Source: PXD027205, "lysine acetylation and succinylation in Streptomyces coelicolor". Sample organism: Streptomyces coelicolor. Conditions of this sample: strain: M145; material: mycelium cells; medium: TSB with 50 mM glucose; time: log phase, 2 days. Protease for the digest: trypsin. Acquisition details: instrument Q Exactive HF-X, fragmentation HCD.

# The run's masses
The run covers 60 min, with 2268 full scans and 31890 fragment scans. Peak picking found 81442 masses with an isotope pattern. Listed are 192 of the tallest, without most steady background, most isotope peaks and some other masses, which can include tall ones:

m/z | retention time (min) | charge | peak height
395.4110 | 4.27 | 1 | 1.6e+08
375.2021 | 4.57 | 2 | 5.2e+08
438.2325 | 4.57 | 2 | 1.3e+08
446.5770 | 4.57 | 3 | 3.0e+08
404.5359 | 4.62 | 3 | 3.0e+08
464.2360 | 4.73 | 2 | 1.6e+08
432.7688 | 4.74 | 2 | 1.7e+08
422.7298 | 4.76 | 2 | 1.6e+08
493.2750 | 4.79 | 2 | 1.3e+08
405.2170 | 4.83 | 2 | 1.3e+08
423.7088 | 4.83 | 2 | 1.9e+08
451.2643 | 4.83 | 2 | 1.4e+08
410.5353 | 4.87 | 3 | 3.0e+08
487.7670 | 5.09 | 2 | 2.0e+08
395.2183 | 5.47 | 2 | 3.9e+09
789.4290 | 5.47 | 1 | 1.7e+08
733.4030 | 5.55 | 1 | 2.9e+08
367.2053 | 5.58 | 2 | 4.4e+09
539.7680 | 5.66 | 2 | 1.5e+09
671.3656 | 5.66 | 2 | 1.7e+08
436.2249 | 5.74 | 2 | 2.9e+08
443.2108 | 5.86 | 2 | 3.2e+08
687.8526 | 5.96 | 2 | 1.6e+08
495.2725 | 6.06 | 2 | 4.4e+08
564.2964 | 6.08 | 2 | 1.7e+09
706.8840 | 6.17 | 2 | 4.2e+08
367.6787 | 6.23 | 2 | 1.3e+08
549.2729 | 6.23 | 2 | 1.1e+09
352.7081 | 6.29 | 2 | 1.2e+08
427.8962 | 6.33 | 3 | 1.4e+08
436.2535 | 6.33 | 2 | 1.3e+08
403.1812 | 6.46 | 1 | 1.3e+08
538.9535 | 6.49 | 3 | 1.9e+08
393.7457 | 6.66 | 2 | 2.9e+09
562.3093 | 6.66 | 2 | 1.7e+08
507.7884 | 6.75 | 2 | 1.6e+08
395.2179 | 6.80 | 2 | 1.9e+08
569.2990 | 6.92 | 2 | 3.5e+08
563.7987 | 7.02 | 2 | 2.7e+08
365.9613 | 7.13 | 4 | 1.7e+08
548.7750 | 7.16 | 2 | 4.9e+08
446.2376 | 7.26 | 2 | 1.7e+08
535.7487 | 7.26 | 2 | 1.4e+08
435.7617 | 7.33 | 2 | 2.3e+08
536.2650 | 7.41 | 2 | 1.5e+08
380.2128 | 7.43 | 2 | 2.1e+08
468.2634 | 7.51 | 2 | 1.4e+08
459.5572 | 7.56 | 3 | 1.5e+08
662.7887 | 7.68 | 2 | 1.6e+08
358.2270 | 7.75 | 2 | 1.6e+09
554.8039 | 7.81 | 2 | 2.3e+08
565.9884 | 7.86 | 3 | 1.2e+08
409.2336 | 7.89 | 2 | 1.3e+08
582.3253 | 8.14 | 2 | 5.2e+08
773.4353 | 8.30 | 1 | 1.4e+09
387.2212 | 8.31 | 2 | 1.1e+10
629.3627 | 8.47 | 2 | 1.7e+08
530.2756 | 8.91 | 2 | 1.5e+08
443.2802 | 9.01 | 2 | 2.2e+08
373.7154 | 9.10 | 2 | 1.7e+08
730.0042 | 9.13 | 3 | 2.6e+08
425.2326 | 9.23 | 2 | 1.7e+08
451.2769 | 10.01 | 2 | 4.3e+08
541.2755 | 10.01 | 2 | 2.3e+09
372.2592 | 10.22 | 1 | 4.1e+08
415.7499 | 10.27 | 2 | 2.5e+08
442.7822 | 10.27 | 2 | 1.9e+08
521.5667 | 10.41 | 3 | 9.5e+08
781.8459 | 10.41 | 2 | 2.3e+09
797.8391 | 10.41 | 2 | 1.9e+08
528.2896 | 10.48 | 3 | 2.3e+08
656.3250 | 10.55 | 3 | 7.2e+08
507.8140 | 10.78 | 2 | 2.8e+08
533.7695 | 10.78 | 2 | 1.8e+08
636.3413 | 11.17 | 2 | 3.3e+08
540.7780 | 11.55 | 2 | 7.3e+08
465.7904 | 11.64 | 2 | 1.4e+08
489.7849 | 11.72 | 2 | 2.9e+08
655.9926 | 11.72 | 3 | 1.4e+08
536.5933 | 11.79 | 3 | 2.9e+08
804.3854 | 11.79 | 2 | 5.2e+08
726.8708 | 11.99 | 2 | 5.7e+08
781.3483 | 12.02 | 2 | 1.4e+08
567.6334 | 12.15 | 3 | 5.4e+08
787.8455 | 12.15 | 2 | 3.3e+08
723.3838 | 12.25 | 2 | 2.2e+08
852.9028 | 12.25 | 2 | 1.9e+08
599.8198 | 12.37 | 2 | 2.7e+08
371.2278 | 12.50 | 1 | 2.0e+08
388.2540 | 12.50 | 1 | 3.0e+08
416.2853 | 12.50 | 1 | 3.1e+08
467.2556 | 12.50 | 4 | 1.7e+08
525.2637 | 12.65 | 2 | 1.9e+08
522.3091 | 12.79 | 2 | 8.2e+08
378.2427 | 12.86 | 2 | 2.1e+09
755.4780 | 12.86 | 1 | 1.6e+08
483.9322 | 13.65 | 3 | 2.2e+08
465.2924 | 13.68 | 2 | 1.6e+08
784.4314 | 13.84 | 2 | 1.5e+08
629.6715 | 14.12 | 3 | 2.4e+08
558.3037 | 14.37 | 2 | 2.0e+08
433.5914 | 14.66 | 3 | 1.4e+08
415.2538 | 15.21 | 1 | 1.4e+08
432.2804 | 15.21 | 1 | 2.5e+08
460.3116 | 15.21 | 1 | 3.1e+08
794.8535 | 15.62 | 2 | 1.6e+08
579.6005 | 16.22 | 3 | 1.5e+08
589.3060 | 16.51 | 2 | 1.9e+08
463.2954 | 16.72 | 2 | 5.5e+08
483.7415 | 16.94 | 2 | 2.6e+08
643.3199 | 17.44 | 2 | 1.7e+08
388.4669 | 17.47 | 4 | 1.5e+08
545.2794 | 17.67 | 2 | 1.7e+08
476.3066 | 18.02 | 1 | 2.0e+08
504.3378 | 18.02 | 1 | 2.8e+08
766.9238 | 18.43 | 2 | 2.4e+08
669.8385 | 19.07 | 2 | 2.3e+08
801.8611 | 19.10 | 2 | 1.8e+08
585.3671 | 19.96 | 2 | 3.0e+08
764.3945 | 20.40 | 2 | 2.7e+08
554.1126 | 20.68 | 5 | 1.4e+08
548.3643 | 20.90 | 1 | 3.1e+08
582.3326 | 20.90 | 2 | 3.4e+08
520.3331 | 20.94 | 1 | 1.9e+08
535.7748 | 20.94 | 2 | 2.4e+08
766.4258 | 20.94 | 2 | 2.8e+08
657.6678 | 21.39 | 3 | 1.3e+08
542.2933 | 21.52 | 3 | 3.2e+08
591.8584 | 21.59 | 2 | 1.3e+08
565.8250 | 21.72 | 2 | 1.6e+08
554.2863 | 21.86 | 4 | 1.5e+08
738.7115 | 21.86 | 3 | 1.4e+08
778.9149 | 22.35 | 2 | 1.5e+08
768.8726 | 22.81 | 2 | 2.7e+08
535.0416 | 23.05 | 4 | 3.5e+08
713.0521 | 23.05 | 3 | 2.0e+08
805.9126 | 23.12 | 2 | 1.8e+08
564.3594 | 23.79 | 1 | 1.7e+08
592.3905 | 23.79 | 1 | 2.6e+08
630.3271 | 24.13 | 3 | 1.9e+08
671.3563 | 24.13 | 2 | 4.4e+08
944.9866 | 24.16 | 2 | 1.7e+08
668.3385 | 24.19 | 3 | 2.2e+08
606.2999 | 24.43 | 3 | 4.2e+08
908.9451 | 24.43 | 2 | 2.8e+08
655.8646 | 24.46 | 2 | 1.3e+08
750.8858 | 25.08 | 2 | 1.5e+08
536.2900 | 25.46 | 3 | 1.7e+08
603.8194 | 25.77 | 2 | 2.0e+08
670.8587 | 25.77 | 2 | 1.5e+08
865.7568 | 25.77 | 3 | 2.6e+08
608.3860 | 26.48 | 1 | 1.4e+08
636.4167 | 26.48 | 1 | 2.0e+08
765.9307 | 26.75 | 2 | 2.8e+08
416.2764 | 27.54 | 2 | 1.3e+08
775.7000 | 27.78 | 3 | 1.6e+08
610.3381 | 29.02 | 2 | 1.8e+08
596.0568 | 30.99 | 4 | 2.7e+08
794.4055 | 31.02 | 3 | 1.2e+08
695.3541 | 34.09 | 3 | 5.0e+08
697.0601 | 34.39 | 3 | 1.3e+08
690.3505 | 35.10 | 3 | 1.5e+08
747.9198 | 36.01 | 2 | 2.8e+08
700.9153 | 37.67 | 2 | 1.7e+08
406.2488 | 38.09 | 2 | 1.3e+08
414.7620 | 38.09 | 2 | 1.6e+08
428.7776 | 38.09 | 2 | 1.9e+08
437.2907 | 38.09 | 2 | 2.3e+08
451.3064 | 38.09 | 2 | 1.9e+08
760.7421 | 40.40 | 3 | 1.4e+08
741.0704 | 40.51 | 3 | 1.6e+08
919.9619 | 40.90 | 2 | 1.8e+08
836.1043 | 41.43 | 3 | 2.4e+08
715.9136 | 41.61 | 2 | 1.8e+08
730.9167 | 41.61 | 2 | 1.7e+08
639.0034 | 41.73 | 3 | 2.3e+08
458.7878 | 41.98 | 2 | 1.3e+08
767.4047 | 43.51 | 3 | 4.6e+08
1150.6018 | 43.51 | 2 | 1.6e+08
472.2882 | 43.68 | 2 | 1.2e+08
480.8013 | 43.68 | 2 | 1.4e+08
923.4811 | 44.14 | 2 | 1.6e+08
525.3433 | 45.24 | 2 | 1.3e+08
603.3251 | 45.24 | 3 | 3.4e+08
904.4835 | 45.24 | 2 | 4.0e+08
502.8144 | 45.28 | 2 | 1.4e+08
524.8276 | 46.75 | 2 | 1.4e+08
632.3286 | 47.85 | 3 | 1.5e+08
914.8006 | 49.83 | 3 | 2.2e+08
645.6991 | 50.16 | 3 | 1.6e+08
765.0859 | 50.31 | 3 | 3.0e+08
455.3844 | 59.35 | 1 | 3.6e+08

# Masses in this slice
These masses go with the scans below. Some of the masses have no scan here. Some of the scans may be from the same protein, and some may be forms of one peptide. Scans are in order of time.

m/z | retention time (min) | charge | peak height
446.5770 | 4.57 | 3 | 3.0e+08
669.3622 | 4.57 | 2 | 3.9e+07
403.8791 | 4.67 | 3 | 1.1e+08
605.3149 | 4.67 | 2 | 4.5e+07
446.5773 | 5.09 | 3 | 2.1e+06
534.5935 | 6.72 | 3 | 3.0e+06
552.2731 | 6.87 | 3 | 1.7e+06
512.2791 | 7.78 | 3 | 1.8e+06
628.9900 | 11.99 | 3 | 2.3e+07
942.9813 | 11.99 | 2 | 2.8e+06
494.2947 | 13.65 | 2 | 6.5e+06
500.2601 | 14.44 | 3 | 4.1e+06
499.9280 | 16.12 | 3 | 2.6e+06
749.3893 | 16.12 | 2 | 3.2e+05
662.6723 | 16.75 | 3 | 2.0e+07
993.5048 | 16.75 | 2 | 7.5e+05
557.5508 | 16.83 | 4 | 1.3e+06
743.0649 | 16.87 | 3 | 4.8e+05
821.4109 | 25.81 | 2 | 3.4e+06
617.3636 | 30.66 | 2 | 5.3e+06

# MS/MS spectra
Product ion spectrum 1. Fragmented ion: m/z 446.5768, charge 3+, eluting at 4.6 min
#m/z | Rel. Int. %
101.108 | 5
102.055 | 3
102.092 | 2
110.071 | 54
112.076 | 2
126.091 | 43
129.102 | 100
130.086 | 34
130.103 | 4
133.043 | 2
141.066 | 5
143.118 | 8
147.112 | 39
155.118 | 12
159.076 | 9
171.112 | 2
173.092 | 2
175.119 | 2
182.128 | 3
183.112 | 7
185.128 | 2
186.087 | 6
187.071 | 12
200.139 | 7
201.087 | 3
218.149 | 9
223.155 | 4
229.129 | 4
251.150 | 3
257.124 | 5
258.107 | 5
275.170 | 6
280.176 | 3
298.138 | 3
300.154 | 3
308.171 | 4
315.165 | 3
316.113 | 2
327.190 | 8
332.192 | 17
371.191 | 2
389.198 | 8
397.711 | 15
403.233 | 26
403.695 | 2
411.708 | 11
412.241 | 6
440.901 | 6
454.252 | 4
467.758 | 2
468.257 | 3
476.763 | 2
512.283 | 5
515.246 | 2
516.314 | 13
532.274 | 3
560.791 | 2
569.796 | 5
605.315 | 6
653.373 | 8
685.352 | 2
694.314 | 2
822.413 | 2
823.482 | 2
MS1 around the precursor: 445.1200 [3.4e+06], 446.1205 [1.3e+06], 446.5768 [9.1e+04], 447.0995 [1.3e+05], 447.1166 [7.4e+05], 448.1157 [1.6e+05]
Interpretation: KADAEK(+42.01)HIAGGAK
ID confidence: high, 99%
Assignments:
- 147.112: y1
- 218.149: y2
- 275.170: y3
- 332.192: y4
- 403.233: y5
- 516.314: y6
- 653.373: y7
- 327.190: y7^2
- 823.482: y8
- 412.241: y8^2
- 476.763: y9^2
- 512.283: y10^2
- 569.796: y11^2
- 605.315: y12^2
- 200.139: b2
- 315.165: b3
- 515.246: b5
- 685.352: b6
- 822.413: b7
- 411.708: b7^2
- 532.274: b10^2
- 560.791: b11^2
- 129.102: y1-18
- 130.086: y1-17
- 467.758: y9-18^2
- 182.128: b2-18
- 183.112: b2-17
- 298.138: b3-17
- 101.108: a1
- 440.901: prec-17^3
- 159.076: int AD-28
- 173.092: int AE-28
- 185.128: int IA
- 186.087: int AGG
- 187.071: int AD
- 201.087: int AE
- 223.155: int HI-28
- 251.150: int HI
- 257.124: int AGGA
- 258.107: int ADA
- 280.176: int K(+42.01)H-28
- 300.154: int EK(+42.01)
- 308.171: int K(+42.01)H
- 316.113: int DAE
- 371.191: int AEK(+42.01)
- 102.055: imm. E
- 110.071: imm. H
- 126.091: imm. K(ac)-17
- 143.118: imm. K(ac)
- 468.257: y9-18^2 isotope

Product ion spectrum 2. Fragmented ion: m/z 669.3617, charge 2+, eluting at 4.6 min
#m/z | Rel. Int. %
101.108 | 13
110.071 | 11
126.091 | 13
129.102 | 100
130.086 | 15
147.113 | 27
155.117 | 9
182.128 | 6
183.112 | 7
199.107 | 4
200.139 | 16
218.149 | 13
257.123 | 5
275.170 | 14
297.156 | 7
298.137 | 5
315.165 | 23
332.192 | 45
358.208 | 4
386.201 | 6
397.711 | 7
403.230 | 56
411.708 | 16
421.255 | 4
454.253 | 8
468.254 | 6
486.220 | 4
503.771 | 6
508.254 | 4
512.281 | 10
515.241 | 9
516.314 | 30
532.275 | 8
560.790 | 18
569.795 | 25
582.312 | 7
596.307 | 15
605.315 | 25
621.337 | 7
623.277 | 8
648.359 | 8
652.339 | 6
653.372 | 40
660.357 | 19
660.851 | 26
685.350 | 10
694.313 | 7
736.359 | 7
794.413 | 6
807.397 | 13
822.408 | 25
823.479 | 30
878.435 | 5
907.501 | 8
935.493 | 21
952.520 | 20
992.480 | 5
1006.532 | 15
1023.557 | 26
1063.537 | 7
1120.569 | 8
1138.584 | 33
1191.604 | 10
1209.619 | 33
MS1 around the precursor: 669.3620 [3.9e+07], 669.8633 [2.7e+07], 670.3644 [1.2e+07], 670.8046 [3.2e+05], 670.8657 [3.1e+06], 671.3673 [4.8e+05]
The same neutral mass as scan 1, in a different charge state and at about the same time. Recurring here: that scan's y4, y5, y6, y7, y8, y10^2, y11^2 and y12^2.
Interpretation: KADAEK(+42.01)HIAGGAK
ID confidence: high, 99%
Assignments:
- 147.113: y1
- 218.149: y2
- 275.170: y3
- 332.192: y4
- 403.230: y5
- 516.314: y6
- 653.372: y7
- 823.479: y8
- 952.520: y9
- 1023.557: y10
- 512.281: y10^2
- 1138.584: y11
- 569.795: y11^2
- 1209.619: y12
- 605.315: y12^2
- 200.139: b2
- 315.165: b3
- 386.201: b4
- 515.241: b5
- 685.350: b6
- 822.408: b7
- 411.708: b7^2
- 935.493: b8
- 468.254: b8^2
- 1006.532: b9
- 503.771: b9^2
- 532.275: b10^2
- 1120.569: b11
- 560.790: b11^2
- 1191.604: b12
- 596.307: b12^2
- 129.102: y1-18
- 130.086: y1-17
- 182.128: b2-18
- 183.112: b2-17
- 297.156: b3-18
- 298.137: b3-17
- 101.108: a1
- 358.208: a4
- 794.413: a7
- 907.501: a8
- 660.357: prec-18^2
- 660.851: prec-17^2
- 257.123: int AGGA
- 421.255: int K(+42.01)HI
- 486.220: int DAEK(+42.01)
- 508.254: int AEK(+42.01)H
- 110.071: imm. H
- 126.091: imm. K(ac)-17

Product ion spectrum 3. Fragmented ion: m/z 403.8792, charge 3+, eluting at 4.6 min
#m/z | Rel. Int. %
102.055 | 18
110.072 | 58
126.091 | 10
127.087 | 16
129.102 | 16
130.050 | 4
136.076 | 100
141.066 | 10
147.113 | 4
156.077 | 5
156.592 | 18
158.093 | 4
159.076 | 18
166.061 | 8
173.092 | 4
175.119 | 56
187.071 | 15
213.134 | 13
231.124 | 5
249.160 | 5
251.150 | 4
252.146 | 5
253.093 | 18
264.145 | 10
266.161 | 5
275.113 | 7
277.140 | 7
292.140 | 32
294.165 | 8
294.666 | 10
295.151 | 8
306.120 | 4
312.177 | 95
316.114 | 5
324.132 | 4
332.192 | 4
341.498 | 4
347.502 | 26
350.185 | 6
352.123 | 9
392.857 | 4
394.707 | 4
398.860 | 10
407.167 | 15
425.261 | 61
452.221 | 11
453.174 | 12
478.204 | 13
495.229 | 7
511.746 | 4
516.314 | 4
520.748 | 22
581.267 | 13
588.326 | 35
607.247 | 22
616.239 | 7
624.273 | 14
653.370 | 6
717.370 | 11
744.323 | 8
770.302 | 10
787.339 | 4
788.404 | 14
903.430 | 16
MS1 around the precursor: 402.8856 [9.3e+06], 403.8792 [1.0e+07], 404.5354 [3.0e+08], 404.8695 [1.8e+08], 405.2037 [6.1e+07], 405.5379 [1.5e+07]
Compared with scan 1, this peptide measures about 128.09 Da lighter. Recurring here: that scan's y1, y4, y6 and y7. Moved by the same mass: that scan's b3 to 187.071 (b2 here).
Interpretation: ADAEK(+42.01)HIAGGAK
ID confidence: fairly high, 90%
Assignments:
- 147.113: y1
- 332.192: y4
- 516.314: y6
- 653.370: y7
- 187.071: b2
- 129.102: y1-18
- 159.076: a2
- 102.055: imm. E
- 110.072: imm. H
- 126.091: imm. K(ac)-17

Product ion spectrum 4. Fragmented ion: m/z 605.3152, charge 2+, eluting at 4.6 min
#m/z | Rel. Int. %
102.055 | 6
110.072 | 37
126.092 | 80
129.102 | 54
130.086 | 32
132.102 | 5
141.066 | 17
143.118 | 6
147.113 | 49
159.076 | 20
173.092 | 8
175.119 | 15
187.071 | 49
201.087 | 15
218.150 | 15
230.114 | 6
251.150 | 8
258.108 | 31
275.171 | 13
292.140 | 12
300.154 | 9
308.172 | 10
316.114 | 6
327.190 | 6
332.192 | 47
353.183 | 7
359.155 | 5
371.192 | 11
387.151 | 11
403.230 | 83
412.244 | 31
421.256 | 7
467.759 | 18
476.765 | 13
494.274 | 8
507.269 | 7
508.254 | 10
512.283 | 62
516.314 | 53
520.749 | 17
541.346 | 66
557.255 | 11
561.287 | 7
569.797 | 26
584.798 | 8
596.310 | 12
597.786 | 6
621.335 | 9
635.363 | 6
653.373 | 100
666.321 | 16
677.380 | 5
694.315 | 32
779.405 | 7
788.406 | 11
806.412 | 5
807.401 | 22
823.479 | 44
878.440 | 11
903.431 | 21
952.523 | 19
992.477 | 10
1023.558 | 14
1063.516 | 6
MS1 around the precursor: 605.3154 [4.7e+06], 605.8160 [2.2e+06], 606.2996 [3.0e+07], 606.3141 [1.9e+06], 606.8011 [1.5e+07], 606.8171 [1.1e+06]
The same neutral mass as scan 3, at another charge and at about the same time. The peaks in common include scan 3's b2, y1, y4, y6 and y7.
Interpretation: ADAEK(+42.01)HIAGGAK
ID confidence: high, 99%
Assignments:
- 147.113: y1
- 218.150: y2
- 275.171: y3
- 332.192: y4
- 403.230: y5
- 516.314: y6
- 653.373: y7
- 327.190: y7^2
- 823.479: y8
- 412.244: y8^2
- 952.523: y9
- 476.765: y9^2
- 1023.558: y10
- 512.283: y10^2
- 569.797: y11^2
- 187.071: b2
- 258.108: b3
- 387.151: b4
- 557.255: b5
- 694.315: b6
- 807.401: b7
- 878.440: b8
- 992.477: b10
- 1063.516: b11
- 129.102: y1-18
- 130.086: y1-17
- 467.759: y9-18^2
- 561.287: y11-17^2
- 159.076: a2
- 230.114: a3
- 359.155: a4
- 666.321: a6
- 779.405: a7
- 596.310: prec-18^2
- 173.092: int AE-28
- 201.087: int AE
- 251.150: int HI
- 300.154: int EK(+42.01)
- 308.172: int K(+42.01)H
- 316.114: int DAE
- 353.183: int AEK(+42.01)-18
- 371.192: int AEK(+42.01)
- 421.256: int K(+42.01)HI
- 508.254: int AEK(+42.01)H
- 102.055: imm. E
- 110.072: imm. H
- 126.092: imm. K(ac)-17
- 143.118: imm. K(ac)

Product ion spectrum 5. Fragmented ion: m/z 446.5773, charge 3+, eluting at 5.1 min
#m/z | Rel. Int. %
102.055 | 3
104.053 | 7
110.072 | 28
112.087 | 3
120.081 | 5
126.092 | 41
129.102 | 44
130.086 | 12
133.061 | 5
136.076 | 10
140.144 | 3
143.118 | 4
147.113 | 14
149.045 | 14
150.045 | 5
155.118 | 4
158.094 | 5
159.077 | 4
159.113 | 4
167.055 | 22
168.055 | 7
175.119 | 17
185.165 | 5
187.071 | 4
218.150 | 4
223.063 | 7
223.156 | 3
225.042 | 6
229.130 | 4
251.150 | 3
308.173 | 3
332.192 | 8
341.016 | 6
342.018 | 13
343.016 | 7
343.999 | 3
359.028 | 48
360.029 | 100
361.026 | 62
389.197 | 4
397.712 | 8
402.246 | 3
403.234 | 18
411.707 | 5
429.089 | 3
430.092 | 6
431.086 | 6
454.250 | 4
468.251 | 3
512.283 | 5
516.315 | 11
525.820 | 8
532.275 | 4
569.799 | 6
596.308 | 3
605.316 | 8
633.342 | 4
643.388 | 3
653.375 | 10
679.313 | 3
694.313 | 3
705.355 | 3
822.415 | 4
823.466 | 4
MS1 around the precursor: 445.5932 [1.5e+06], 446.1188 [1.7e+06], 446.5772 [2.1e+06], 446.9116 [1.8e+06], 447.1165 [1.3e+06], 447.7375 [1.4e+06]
Same neutral mass as scan 2, at another charge. The peaks in common include that scan's y4, y5, y6, y7, y8, y10^2, y11^2 and y12^2.
Interpretation: KADAEK(+42.01)HIAGGAK
ID confidence: high, 99%
Assignments:
- 147.113: y1
- 218.150: y2
- 332.192: y4
- 403.234: y5
- 516.315: y6
- 653.375: y7
- 823.466: y8
- 512.283: y10^2
- 569.799: y11^2
- 605.316: y12^2
- 822.415: b7
- 411.707: b7^2
- 468.251: b8^2
- 532.275: b10^2
- 596.308: b12^2
- 129.102: y1-18
- 130.086: y1-17
- 102.055: imm. E
- 110.072: imm. H
- 126.092: imm. K(ac)-17
- 143.118: imm. K(ac)

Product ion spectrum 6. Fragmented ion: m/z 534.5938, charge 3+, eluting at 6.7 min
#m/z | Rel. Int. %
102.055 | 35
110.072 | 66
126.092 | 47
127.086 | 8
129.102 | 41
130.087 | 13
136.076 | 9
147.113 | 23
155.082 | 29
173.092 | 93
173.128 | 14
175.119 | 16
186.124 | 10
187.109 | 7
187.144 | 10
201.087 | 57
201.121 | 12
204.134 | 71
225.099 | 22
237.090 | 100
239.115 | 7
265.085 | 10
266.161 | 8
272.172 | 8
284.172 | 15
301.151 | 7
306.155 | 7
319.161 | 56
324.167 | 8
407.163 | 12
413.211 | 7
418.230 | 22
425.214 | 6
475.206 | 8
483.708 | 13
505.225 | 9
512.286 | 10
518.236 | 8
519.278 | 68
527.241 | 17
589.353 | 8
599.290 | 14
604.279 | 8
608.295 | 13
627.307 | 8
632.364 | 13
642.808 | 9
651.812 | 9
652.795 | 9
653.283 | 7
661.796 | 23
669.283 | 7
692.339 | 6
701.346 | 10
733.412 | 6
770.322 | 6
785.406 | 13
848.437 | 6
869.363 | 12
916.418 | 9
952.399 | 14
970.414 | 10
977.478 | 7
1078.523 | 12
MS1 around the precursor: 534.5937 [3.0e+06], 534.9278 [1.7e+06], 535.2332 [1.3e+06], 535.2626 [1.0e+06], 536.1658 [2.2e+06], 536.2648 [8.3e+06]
Interpretation: AEVSHTEDTITVDGK
ID confidence: high, 99%
Assignments:
- 147.113: y1
- 204.134: y2
- 319.161: y3
- 418.230: y4
- 519.278: y5
- 632.364: y6
- 733.412: y7
- 848.437: y8
- 977.478: y9
- 1078.523: y10
- 608.295: y11^2
- 651.812: y12^2
- 701.346: y13^2
- 201.087: b2
- 869.363: b8
- 970.414: b9
- 129.102: y1-18
- 130.087: y1-17
- 186.124: y2-18
- 187.109: y2-17
- 301.151: y3-18
- 599.290: y11-18^2
- 642.808: y12-18^2
- 692.339: y13-18^2
- 952.399: b9-18
- 173.092: a2
- 225.099: int SH
- 239.115: int HT
- 306.155: int VSH-18
- 324.167: int VSH
- 425.214: int VSHT
- 102.055: imm. E
- 110.072: imm. H

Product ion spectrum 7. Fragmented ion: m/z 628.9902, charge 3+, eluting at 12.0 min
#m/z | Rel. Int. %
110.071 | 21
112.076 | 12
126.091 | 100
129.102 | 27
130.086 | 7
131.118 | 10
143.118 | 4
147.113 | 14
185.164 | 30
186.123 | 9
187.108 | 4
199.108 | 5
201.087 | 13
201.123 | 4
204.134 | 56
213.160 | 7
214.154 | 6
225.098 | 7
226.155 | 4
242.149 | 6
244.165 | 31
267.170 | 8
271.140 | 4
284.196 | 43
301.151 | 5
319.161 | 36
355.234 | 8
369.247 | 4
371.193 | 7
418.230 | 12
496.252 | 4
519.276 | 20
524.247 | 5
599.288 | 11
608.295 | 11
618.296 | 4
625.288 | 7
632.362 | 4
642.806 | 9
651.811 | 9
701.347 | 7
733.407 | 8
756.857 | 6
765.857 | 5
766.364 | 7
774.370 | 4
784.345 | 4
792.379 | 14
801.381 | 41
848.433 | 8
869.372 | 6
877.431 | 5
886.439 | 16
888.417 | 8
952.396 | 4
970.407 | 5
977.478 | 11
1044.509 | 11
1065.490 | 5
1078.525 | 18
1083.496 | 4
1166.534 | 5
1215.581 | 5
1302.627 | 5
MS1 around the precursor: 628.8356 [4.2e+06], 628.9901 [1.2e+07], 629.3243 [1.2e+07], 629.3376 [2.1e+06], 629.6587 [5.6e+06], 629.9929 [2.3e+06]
Against scan 6, the neutral mass is about 283.19 Da heavier. Recurring here: that scan's y6, y7, y8, y9, y10, y11^2, y12^2 and y13^2.
Interpretation: LK(+42.01)AEVSHTEDTITVDGK
ID confidence: high, 99%
Assignments:
- 147.113: y1
- 204.134: y2
- 319.161: y3
- 418.230: y4
- 519.276: y5
- 632.362: y6
- 733.407: y7
- 848.433: y8
- 977.478: y9
- 1078.525: y10
- 1215.581: y11
- 608.295: y11^2
- 1302.627: y12
- 651.811: y12^2
- 701.347: y13^2
- 801.381: y15^2
- 886.439: y16^2
- 284.196: b2
- 355.234: b3
- 129.102: y1-18
- 130.086: y1-17
- 186.123: y2-18
- 187.108: y2-17
- 301.151: y3-18
- 599.288: y11-18^2
- 642.806: y12-18^2
- 756.857: y14-18^2
- 792.379: y15-18^2
- 877.431: y16-18^2
- 267.170: b2-17
- 618.296: b11-18^2
- 201.087: int AE
- 201.123: int TV
- 214.154: int K(+42.01)A-28
- 225.098: int SH
- 242.149: int K(+42.01)A
- 371.193: int K(+42.01)AE
- 110.071: imm. H
- 126.091: imm. K(ac)-17
- 143.118: imm. K(ac)

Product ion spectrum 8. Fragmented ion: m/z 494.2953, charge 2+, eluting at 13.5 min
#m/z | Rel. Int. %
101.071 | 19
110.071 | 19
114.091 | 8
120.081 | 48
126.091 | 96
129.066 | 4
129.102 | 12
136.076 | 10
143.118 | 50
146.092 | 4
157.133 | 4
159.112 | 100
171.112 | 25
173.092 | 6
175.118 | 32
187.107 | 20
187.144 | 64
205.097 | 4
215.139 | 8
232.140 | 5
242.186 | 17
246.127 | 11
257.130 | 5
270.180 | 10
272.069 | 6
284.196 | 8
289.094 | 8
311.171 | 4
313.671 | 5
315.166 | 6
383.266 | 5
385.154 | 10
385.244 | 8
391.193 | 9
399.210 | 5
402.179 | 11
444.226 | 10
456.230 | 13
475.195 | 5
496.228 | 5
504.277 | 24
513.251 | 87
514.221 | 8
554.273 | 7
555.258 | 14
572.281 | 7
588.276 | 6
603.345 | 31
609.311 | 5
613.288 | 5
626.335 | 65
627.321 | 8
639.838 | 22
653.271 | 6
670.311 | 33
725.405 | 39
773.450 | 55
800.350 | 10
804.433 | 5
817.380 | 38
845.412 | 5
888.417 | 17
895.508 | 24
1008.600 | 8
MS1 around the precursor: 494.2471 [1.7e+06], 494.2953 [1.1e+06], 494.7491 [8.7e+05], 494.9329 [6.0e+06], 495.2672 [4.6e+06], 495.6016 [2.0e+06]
Interpretation: TIK(+42.01)VLSER
ID confidence: medium, 80%
Assignments:
- 175.118: y1
- 391.193: y3
- 504.277: y4
- 603.345: y5
- 773.450: y6
- 215.139: b2
- 385.244: b3
- 187.144: a2
- 126.091: imm. K(ac)-17
- 143.118: imm. K(ac)

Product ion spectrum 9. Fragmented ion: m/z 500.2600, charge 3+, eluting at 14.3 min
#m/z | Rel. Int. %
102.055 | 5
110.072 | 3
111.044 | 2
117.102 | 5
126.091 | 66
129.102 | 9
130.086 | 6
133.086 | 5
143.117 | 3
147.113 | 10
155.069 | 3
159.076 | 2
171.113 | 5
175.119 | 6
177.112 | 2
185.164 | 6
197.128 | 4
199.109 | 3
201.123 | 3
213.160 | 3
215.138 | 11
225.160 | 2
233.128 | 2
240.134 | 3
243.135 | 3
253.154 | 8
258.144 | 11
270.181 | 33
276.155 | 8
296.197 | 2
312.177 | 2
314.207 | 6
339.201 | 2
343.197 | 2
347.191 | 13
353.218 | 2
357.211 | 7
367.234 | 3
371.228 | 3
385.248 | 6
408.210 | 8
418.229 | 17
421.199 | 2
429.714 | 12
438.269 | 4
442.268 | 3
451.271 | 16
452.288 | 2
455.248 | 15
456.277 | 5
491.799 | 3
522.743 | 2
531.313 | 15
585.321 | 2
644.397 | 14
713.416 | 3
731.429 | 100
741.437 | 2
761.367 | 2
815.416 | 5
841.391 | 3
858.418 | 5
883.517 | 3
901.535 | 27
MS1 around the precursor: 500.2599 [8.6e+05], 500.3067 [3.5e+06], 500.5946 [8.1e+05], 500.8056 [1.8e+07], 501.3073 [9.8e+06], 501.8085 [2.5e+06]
Interpretation: EIVLGEPYDK(+43.01)HR
ID confidence: low, 40%
Assignments:
- 175.119: y1
- 312.177: y2
- 761.367: y5
- 858.418: y6
- 429.714: y6^2
- 522.743: y8^2
- 243.135: b2
- 841.391: y6-17
- 421.199: y6-17^2
- 102.055: a1
- 215.138: a2
- 314.207: a3
- 110.072: imm. H

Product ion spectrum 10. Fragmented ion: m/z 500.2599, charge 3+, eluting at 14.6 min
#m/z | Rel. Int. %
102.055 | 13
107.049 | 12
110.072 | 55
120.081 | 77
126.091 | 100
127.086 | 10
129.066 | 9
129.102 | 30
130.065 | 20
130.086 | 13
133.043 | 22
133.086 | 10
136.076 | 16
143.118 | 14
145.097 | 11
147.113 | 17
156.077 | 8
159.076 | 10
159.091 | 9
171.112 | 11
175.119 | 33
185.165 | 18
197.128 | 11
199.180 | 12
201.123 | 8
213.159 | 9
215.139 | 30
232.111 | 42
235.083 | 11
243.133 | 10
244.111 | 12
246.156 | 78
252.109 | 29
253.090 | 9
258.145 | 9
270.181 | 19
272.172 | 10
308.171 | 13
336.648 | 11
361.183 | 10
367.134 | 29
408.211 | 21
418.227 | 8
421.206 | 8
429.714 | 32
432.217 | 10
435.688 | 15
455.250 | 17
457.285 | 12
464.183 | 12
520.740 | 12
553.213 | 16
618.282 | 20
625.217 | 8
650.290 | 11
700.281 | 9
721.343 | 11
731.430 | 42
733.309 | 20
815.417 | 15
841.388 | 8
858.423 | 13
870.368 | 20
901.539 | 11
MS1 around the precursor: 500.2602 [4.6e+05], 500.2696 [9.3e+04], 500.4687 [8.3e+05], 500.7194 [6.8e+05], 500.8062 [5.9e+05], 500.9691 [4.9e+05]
Interpretation: no reliable match

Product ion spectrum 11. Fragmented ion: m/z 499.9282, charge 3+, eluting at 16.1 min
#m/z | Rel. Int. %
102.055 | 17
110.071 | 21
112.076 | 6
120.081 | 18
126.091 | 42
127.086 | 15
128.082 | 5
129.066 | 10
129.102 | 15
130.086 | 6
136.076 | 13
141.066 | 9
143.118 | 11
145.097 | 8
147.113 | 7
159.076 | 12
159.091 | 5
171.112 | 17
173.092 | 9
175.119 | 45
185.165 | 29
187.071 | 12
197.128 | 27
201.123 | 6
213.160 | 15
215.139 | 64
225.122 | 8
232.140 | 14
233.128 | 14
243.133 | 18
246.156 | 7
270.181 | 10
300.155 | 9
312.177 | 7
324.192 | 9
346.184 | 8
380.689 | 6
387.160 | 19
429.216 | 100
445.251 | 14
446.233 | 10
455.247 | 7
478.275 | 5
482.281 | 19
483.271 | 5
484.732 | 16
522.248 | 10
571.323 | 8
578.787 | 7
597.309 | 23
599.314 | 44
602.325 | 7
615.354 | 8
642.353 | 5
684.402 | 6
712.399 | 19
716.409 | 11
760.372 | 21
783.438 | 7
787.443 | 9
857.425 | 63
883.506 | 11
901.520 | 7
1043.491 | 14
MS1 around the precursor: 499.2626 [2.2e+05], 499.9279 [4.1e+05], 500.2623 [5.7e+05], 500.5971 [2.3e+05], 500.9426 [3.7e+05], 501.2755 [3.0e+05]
Interpretation: EIVLGEPYDK(+42.01)HR
ID confidence: high, 99%
Assignments:
- 175.119: y1
- 312.177: y2
- 482.281: y3
- 597.309: y4
- 760.372: y5
- 380.689: y5^2
- 857.425: y6
- 429.216: y6^2
- 1043.491: y8
- 522.248: y8^2
- 578.787: y9^2
- 243.133: b2
- 484.732: y7-18^2
- 225.122: b2-18
- 324.192: b3-18
- 102.055: a1
- 215.139: a2
- 159.076: int GE-28
- 171.112: int LG
- 185.165: int IV-28
- 187.071: int GE
- 213.160: int IV
- 270.181: int VLG
- 300.155: int LGE
- 110.071: imm. H
- 126.091: imm. K(ac)-17
- 136.076: imm. Y
- 143.118: imm. K(ac)

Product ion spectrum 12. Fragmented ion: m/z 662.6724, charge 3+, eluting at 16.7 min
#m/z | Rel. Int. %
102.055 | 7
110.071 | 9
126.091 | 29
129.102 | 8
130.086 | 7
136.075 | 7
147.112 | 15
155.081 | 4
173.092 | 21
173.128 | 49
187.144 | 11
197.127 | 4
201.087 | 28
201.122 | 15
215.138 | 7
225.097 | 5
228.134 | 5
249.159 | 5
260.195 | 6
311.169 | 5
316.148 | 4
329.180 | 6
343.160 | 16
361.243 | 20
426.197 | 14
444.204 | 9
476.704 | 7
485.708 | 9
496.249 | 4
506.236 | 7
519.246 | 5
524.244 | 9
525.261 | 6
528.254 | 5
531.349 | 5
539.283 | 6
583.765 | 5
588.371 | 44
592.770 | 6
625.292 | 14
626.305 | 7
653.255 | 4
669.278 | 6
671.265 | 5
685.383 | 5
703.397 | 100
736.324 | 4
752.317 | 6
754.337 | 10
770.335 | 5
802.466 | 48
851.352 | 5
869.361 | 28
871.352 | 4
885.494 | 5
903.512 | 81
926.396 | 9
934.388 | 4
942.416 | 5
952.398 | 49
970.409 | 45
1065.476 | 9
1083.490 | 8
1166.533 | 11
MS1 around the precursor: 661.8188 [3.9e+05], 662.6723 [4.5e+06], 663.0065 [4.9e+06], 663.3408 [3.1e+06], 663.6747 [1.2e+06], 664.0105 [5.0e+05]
Against scan 6, the neutral mass is about 384.24 Da heavier. Recurring here: scan 6's b2, b8, b9 and y1. Moved by the same mass: that scan's y2 to 588.371 (y5 here), y3 to 703.397 (y6 here), y4 to 802.466 (y7 here), y5 to 903.512 (y8 here).
Interpretation: AEVSHTEDTITVDGK(+42.01)TIK
ID confidence: high, 99%
Assignments:
- 147.112: y1
- 260.195: y2
- 361.243: y3
- 531.349: y4
- 588.371: y5
- 703.397: y6
- 802.466: y7
- 903.512: y8
- 201.087: b2
- 524.244: b5
- 625.292: b6
- 754.337: b7
- 869.361: b8
- 970.409: b9
- 485.708: b9^2
- 1083.490: b10
- 592.770: b11^2
- 129.102: y1-18
- 130.086: y1-17
- 685.383: y6-18
- 885.494: y8-18
- 506.236: b5-18
- 736.324: b7-18
- 851.352: b8-18
- 952.398: b9-18
- 476.704: b9-18^2
- 1065.476: b10-18
- 1166.533: b11-18
- 583.765: b11-18^2
- 173.092: a2
- 496.249: a5
- 942.416: a9
- 173.128: int TV-28
- 187.144: int TI-28
- 197.127: int TI-18
- 201.122: int TV
- 215.138: int TI
- 225.097: int SH
- 228.134: int GK(+42.01)
- 311.169: int GK(+42.01)T-18
- 316.148: int EVS
- 329.180: int GK(+42.01)T
- 343.160: int DGK(+42.01)
- 444.204: int DGK(+42.01)T
- 102.055: imm. E
- 110.071: imm. H
- 126.091: imm. K(ac)-17

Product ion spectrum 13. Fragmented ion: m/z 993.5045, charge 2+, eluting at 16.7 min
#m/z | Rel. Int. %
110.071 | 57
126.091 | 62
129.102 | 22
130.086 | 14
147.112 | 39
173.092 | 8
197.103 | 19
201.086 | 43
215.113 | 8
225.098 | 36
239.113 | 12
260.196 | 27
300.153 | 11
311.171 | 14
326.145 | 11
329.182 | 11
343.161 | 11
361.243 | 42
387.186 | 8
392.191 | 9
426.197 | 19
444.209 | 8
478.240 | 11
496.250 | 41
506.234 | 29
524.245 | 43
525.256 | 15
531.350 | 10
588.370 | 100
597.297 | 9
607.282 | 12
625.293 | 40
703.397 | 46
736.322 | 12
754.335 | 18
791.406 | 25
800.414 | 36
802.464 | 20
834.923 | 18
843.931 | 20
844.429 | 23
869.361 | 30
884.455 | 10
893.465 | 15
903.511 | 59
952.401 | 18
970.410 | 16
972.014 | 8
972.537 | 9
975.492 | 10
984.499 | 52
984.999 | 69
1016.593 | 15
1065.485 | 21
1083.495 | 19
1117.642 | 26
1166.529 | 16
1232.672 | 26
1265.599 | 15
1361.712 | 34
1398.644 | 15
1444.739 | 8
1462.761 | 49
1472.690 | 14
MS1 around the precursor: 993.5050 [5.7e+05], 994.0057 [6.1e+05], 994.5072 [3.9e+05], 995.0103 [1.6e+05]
The same neutral mass as scan 12, in a different charge state and at about the same time. Shared peaks include scan 12's y1, y2, y3, y4, y5, y6, y7 and y8.
Interpretation: AEVSHTEDTITVDGK(+42.01)TIK
ID confidence: high, 99%
Assignments:
- 147.112: y1
- 260.196: y2
- 361.243: y3
- 531.350: y4
- 588.370: y5
- 703.397: y6
- 802.464: y7
- 903.511: y8
- 1016.593: y9
- 1117.642: y10
- 1232.672: y11
- 1361.712: y12
- 1462.761: y13
- 800.414: y14^2
- 843.931: y15^2
- 893.465: y16^2
- 201.086: b2
- 300.153: b3
- 387.186: b4
- 524.245: b5
- 625.293: b6
- 754.335: b7
- 869.361: b8
- 970.410: b9
- 1083.495: b10
- 1398.644: b13
- 129.102: y1-18
- 130.086: y1-17
- 1444.739: y13-18
- 791.406: y14-18^2
- 834.923: y15-18^2
- 884.455: y16-18^2
- 506.234: b5-18
- 607.282: b6-18
- 736.322: b7-18
- 952.401: b9-18
- 1065.485: b10-18
- 1166.529: b11-18
- 1265.599: b12-18
- 173.092: a2
- 496.250: a5
- 597.297: a6
- 984.499: prec-18^2
- 197.103: int SH-28
- 225.098: int SH
- 239.113: int HT
- 311.171: int GK(+42.01)T-18
- 326.145: int SHT
- 329.182: int GK(+42.01)T
- 343.161: int DGK(+42.01)
- 444.209: int DGK(+42.01)T
- 110.071: imm. H
- 126.091: imm. K(ac)-17
- 844.429: y15^2 isotope
- 984.999: prec-18^2 isotope

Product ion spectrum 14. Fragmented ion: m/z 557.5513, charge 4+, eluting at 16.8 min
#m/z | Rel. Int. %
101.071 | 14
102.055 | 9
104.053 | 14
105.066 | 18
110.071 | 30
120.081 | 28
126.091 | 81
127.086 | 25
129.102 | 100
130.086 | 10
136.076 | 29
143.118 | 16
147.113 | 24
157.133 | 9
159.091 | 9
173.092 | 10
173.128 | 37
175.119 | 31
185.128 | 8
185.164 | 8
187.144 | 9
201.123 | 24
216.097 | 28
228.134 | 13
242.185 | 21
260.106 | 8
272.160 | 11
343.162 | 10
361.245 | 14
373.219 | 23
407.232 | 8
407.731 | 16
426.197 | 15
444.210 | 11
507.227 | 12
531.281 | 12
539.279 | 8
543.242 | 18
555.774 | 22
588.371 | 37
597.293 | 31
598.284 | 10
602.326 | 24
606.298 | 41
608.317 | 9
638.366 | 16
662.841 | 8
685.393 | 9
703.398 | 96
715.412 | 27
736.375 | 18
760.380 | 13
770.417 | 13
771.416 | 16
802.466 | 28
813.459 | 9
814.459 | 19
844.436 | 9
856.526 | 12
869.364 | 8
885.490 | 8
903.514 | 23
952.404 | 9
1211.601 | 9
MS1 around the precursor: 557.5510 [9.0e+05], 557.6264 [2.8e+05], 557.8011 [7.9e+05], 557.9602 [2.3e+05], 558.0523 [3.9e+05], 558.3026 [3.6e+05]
Relative to scan 12, this peptide measures about 241.18 Da heavier. Recurring here: scan 12's y1, y3, y5, y6, y7 and y8. Shifted by that mass, divided by the ion's charge: scan 12's b9^2 to 606.298 (b11^2 here).
Interpretation: LKAEVSHTEDTITVDGK(+42.01)TIK
ID confidence: fairly high, 90%
Assignments:
- 147.113: y1
- 361.245: y3
- 588.371: y5
- 703.398: y6
- 802.466: y7
- 903.514: y8
- 373.219: y10^3
- 242.185: b2
- 555.774: b10^2
- 606.298: b11^2
- 662.841: b12^2
- 129.102: y1-18
- 130.086: y1-17
- 685.393: y6-18
- 597.293: b11-18^2
- 343.162: int DGK(+42.01)
- 444.210: int DGK(+42.01)T
- 102.055: imm. E
- 110.071: imm. H
- 126.091: imm. K(ac)-17
- 143.118: imm. K(ac)

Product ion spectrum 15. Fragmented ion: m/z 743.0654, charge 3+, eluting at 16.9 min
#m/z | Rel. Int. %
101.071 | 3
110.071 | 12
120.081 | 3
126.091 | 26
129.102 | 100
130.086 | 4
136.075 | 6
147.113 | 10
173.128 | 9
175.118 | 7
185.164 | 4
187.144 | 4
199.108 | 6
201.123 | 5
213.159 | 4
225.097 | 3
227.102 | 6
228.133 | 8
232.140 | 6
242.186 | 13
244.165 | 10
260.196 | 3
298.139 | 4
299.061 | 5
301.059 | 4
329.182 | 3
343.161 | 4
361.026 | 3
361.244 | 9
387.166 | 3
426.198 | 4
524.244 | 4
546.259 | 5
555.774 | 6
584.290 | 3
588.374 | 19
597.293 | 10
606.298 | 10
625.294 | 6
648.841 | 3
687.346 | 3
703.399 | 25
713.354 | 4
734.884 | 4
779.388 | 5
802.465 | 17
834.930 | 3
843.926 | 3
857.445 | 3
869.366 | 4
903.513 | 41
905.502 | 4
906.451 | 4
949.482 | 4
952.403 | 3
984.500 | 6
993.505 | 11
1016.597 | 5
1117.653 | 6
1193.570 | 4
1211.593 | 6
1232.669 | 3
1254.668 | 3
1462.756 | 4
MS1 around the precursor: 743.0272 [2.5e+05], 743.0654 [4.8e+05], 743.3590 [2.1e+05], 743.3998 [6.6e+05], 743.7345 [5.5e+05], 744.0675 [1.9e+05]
Same neutral mass as scan 14, in a different charge state and at about the same time. Shared peaks include that scan's b10^2, b11^2, y1, y3, y5, y6, y7 and y8.
Interpretation: LKAEVSHTEDTITVDGK(+42.01)TIK
ID confidence: high, 99%
Assignments:
- 147.113: y1
- 260.196: y2
- 361.244: y3
- 588.374: y5
- 703.399: y6
- 802.465: y7
- 903.513: y8
- 1016.597: y9
- 1117.653: y10
- 1232.669: y11
- 1462.756: y13
- 843.926: y15^2
- 993.505: y18^2
- 242.186: b2
- 555.774: b10^2
- 1211.593: b11
- 606.298: b11^2
- 984.500: b18^2
- 129.102: y1-18
- 130.086: y1-17
- 834.930: y15-18^2
- 949.482: y17-17^2
- 1193.570: b11-18
- 597.293: b11-18^2
- 173.128: int TV-28
- 201.123: int TV
- 225.097: int SH
- 228.133: int GK(+42.01)
- 329.182: int KAE
- 343.161: int DGK(+42.01)
- 110.071: imm. H
- 126.091: imm. K(ac)-17

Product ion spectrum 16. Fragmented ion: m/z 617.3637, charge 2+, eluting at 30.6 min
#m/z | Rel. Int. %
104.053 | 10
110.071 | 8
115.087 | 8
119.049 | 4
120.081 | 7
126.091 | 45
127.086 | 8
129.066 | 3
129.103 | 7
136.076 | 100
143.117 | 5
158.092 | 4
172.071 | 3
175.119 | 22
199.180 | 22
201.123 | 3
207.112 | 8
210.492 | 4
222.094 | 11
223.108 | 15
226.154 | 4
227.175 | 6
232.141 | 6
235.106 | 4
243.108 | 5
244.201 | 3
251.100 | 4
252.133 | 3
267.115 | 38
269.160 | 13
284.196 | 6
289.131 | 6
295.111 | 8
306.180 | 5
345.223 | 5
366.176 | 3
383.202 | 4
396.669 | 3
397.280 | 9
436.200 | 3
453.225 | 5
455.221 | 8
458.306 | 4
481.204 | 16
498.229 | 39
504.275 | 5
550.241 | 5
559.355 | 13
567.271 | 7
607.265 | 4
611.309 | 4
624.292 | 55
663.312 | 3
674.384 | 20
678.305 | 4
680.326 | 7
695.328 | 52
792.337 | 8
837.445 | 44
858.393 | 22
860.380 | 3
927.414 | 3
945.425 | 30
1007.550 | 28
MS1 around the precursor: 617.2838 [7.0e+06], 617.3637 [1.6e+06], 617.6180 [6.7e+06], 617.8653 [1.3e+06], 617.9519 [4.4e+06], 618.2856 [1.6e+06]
Interpretation: LLK(+42.01)YDTILGR
ID confidence: high, 99%
Assignments:
- 175.119: y1
- 232.141: y2
- 345.223: y3
- 458.306: y4
- 559.355: y5
- 674.384: y6
- 837.445: y7
- 1007.550: y8
- 504.275: y8^2
- 227.175: b2
- 397.280: b3
- 158.092: y1-17
- 199.180: a2
- 284.196: int ILG
- 126.091: imm. K(ac)-17
- 136.076: imm. Y
- 143.117: imm. K(ac)

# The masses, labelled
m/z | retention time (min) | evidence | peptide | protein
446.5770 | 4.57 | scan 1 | KADAEK(+42.01)HIAGGAK | gap
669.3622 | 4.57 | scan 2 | KADAEK(+42.01)HIAGGAK | gap
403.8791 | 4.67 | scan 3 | ADAEK(+42.01)HIAGGAK | gap
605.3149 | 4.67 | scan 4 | ADAEK(+42.01)HIAGGAK | gap
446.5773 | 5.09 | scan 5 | KADAEK(+42.01)HIAGGAK | gap
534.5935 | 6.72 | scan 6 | AEVSHTEDTITVDGK | gap
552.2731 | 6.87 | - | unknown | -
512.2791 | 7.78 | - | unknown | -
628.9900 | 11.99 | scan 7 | LK(+42.01)AEVSHTEDTITVDGK | gap
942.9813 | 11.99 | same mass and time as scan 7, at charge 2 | LK(+42.01)AEVSHTEDTITVDGK | gap
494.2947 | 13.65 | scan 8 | TIK(+42.01)VLSER (uncertain) | gap, if the peptide is right
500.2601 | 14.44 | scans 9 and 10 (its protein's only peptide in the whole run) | EIVLGEPYDK(+43.01)HR (only a guess) | DNA-binding protein (Q9RJY8), if the peptide is right (rests on one peptide)
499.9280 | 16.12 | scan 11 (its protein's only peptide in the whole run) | EIVLGEPYDK(+42.01)HR | DNA-binding protein (Q9RJY8) (rests on one peptide)
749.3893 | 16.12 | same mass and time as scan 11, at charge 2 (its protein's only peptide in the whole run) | EIVLGEPYDK(+42.01)HR | DNA-binding protein (Q9RJY8) (rests on one peptide)
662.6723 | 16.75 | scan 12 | AEVSHTEDTITVDGK(+42.01)TIK | gap
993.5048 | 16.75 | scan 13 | AEVSHTEDTITVDGK(+42.01)TIK | gap
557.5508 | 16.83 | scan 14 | LKAEVSHTEDTITVDGK(+42.01)TIK | gap
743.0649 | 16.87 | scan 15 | LKAEVSHTEDTITVDGK(+42.01)TIK | gap
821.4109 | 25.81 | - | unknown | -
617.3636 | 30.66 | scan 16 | LLK(+42.01)YDTILGR | gap

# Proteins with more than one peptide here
- Scans 1, 2, 3, 4, 5, 6, 7, 12, 13, 14, 15 and 16: 7 peptides of Glyceraldehyde-3-phosphate dehydrogenase (gap, Q9Z518). These scans cover residues 45-74 and 104-116 of its 336 residues. Scan 8 may belong here too.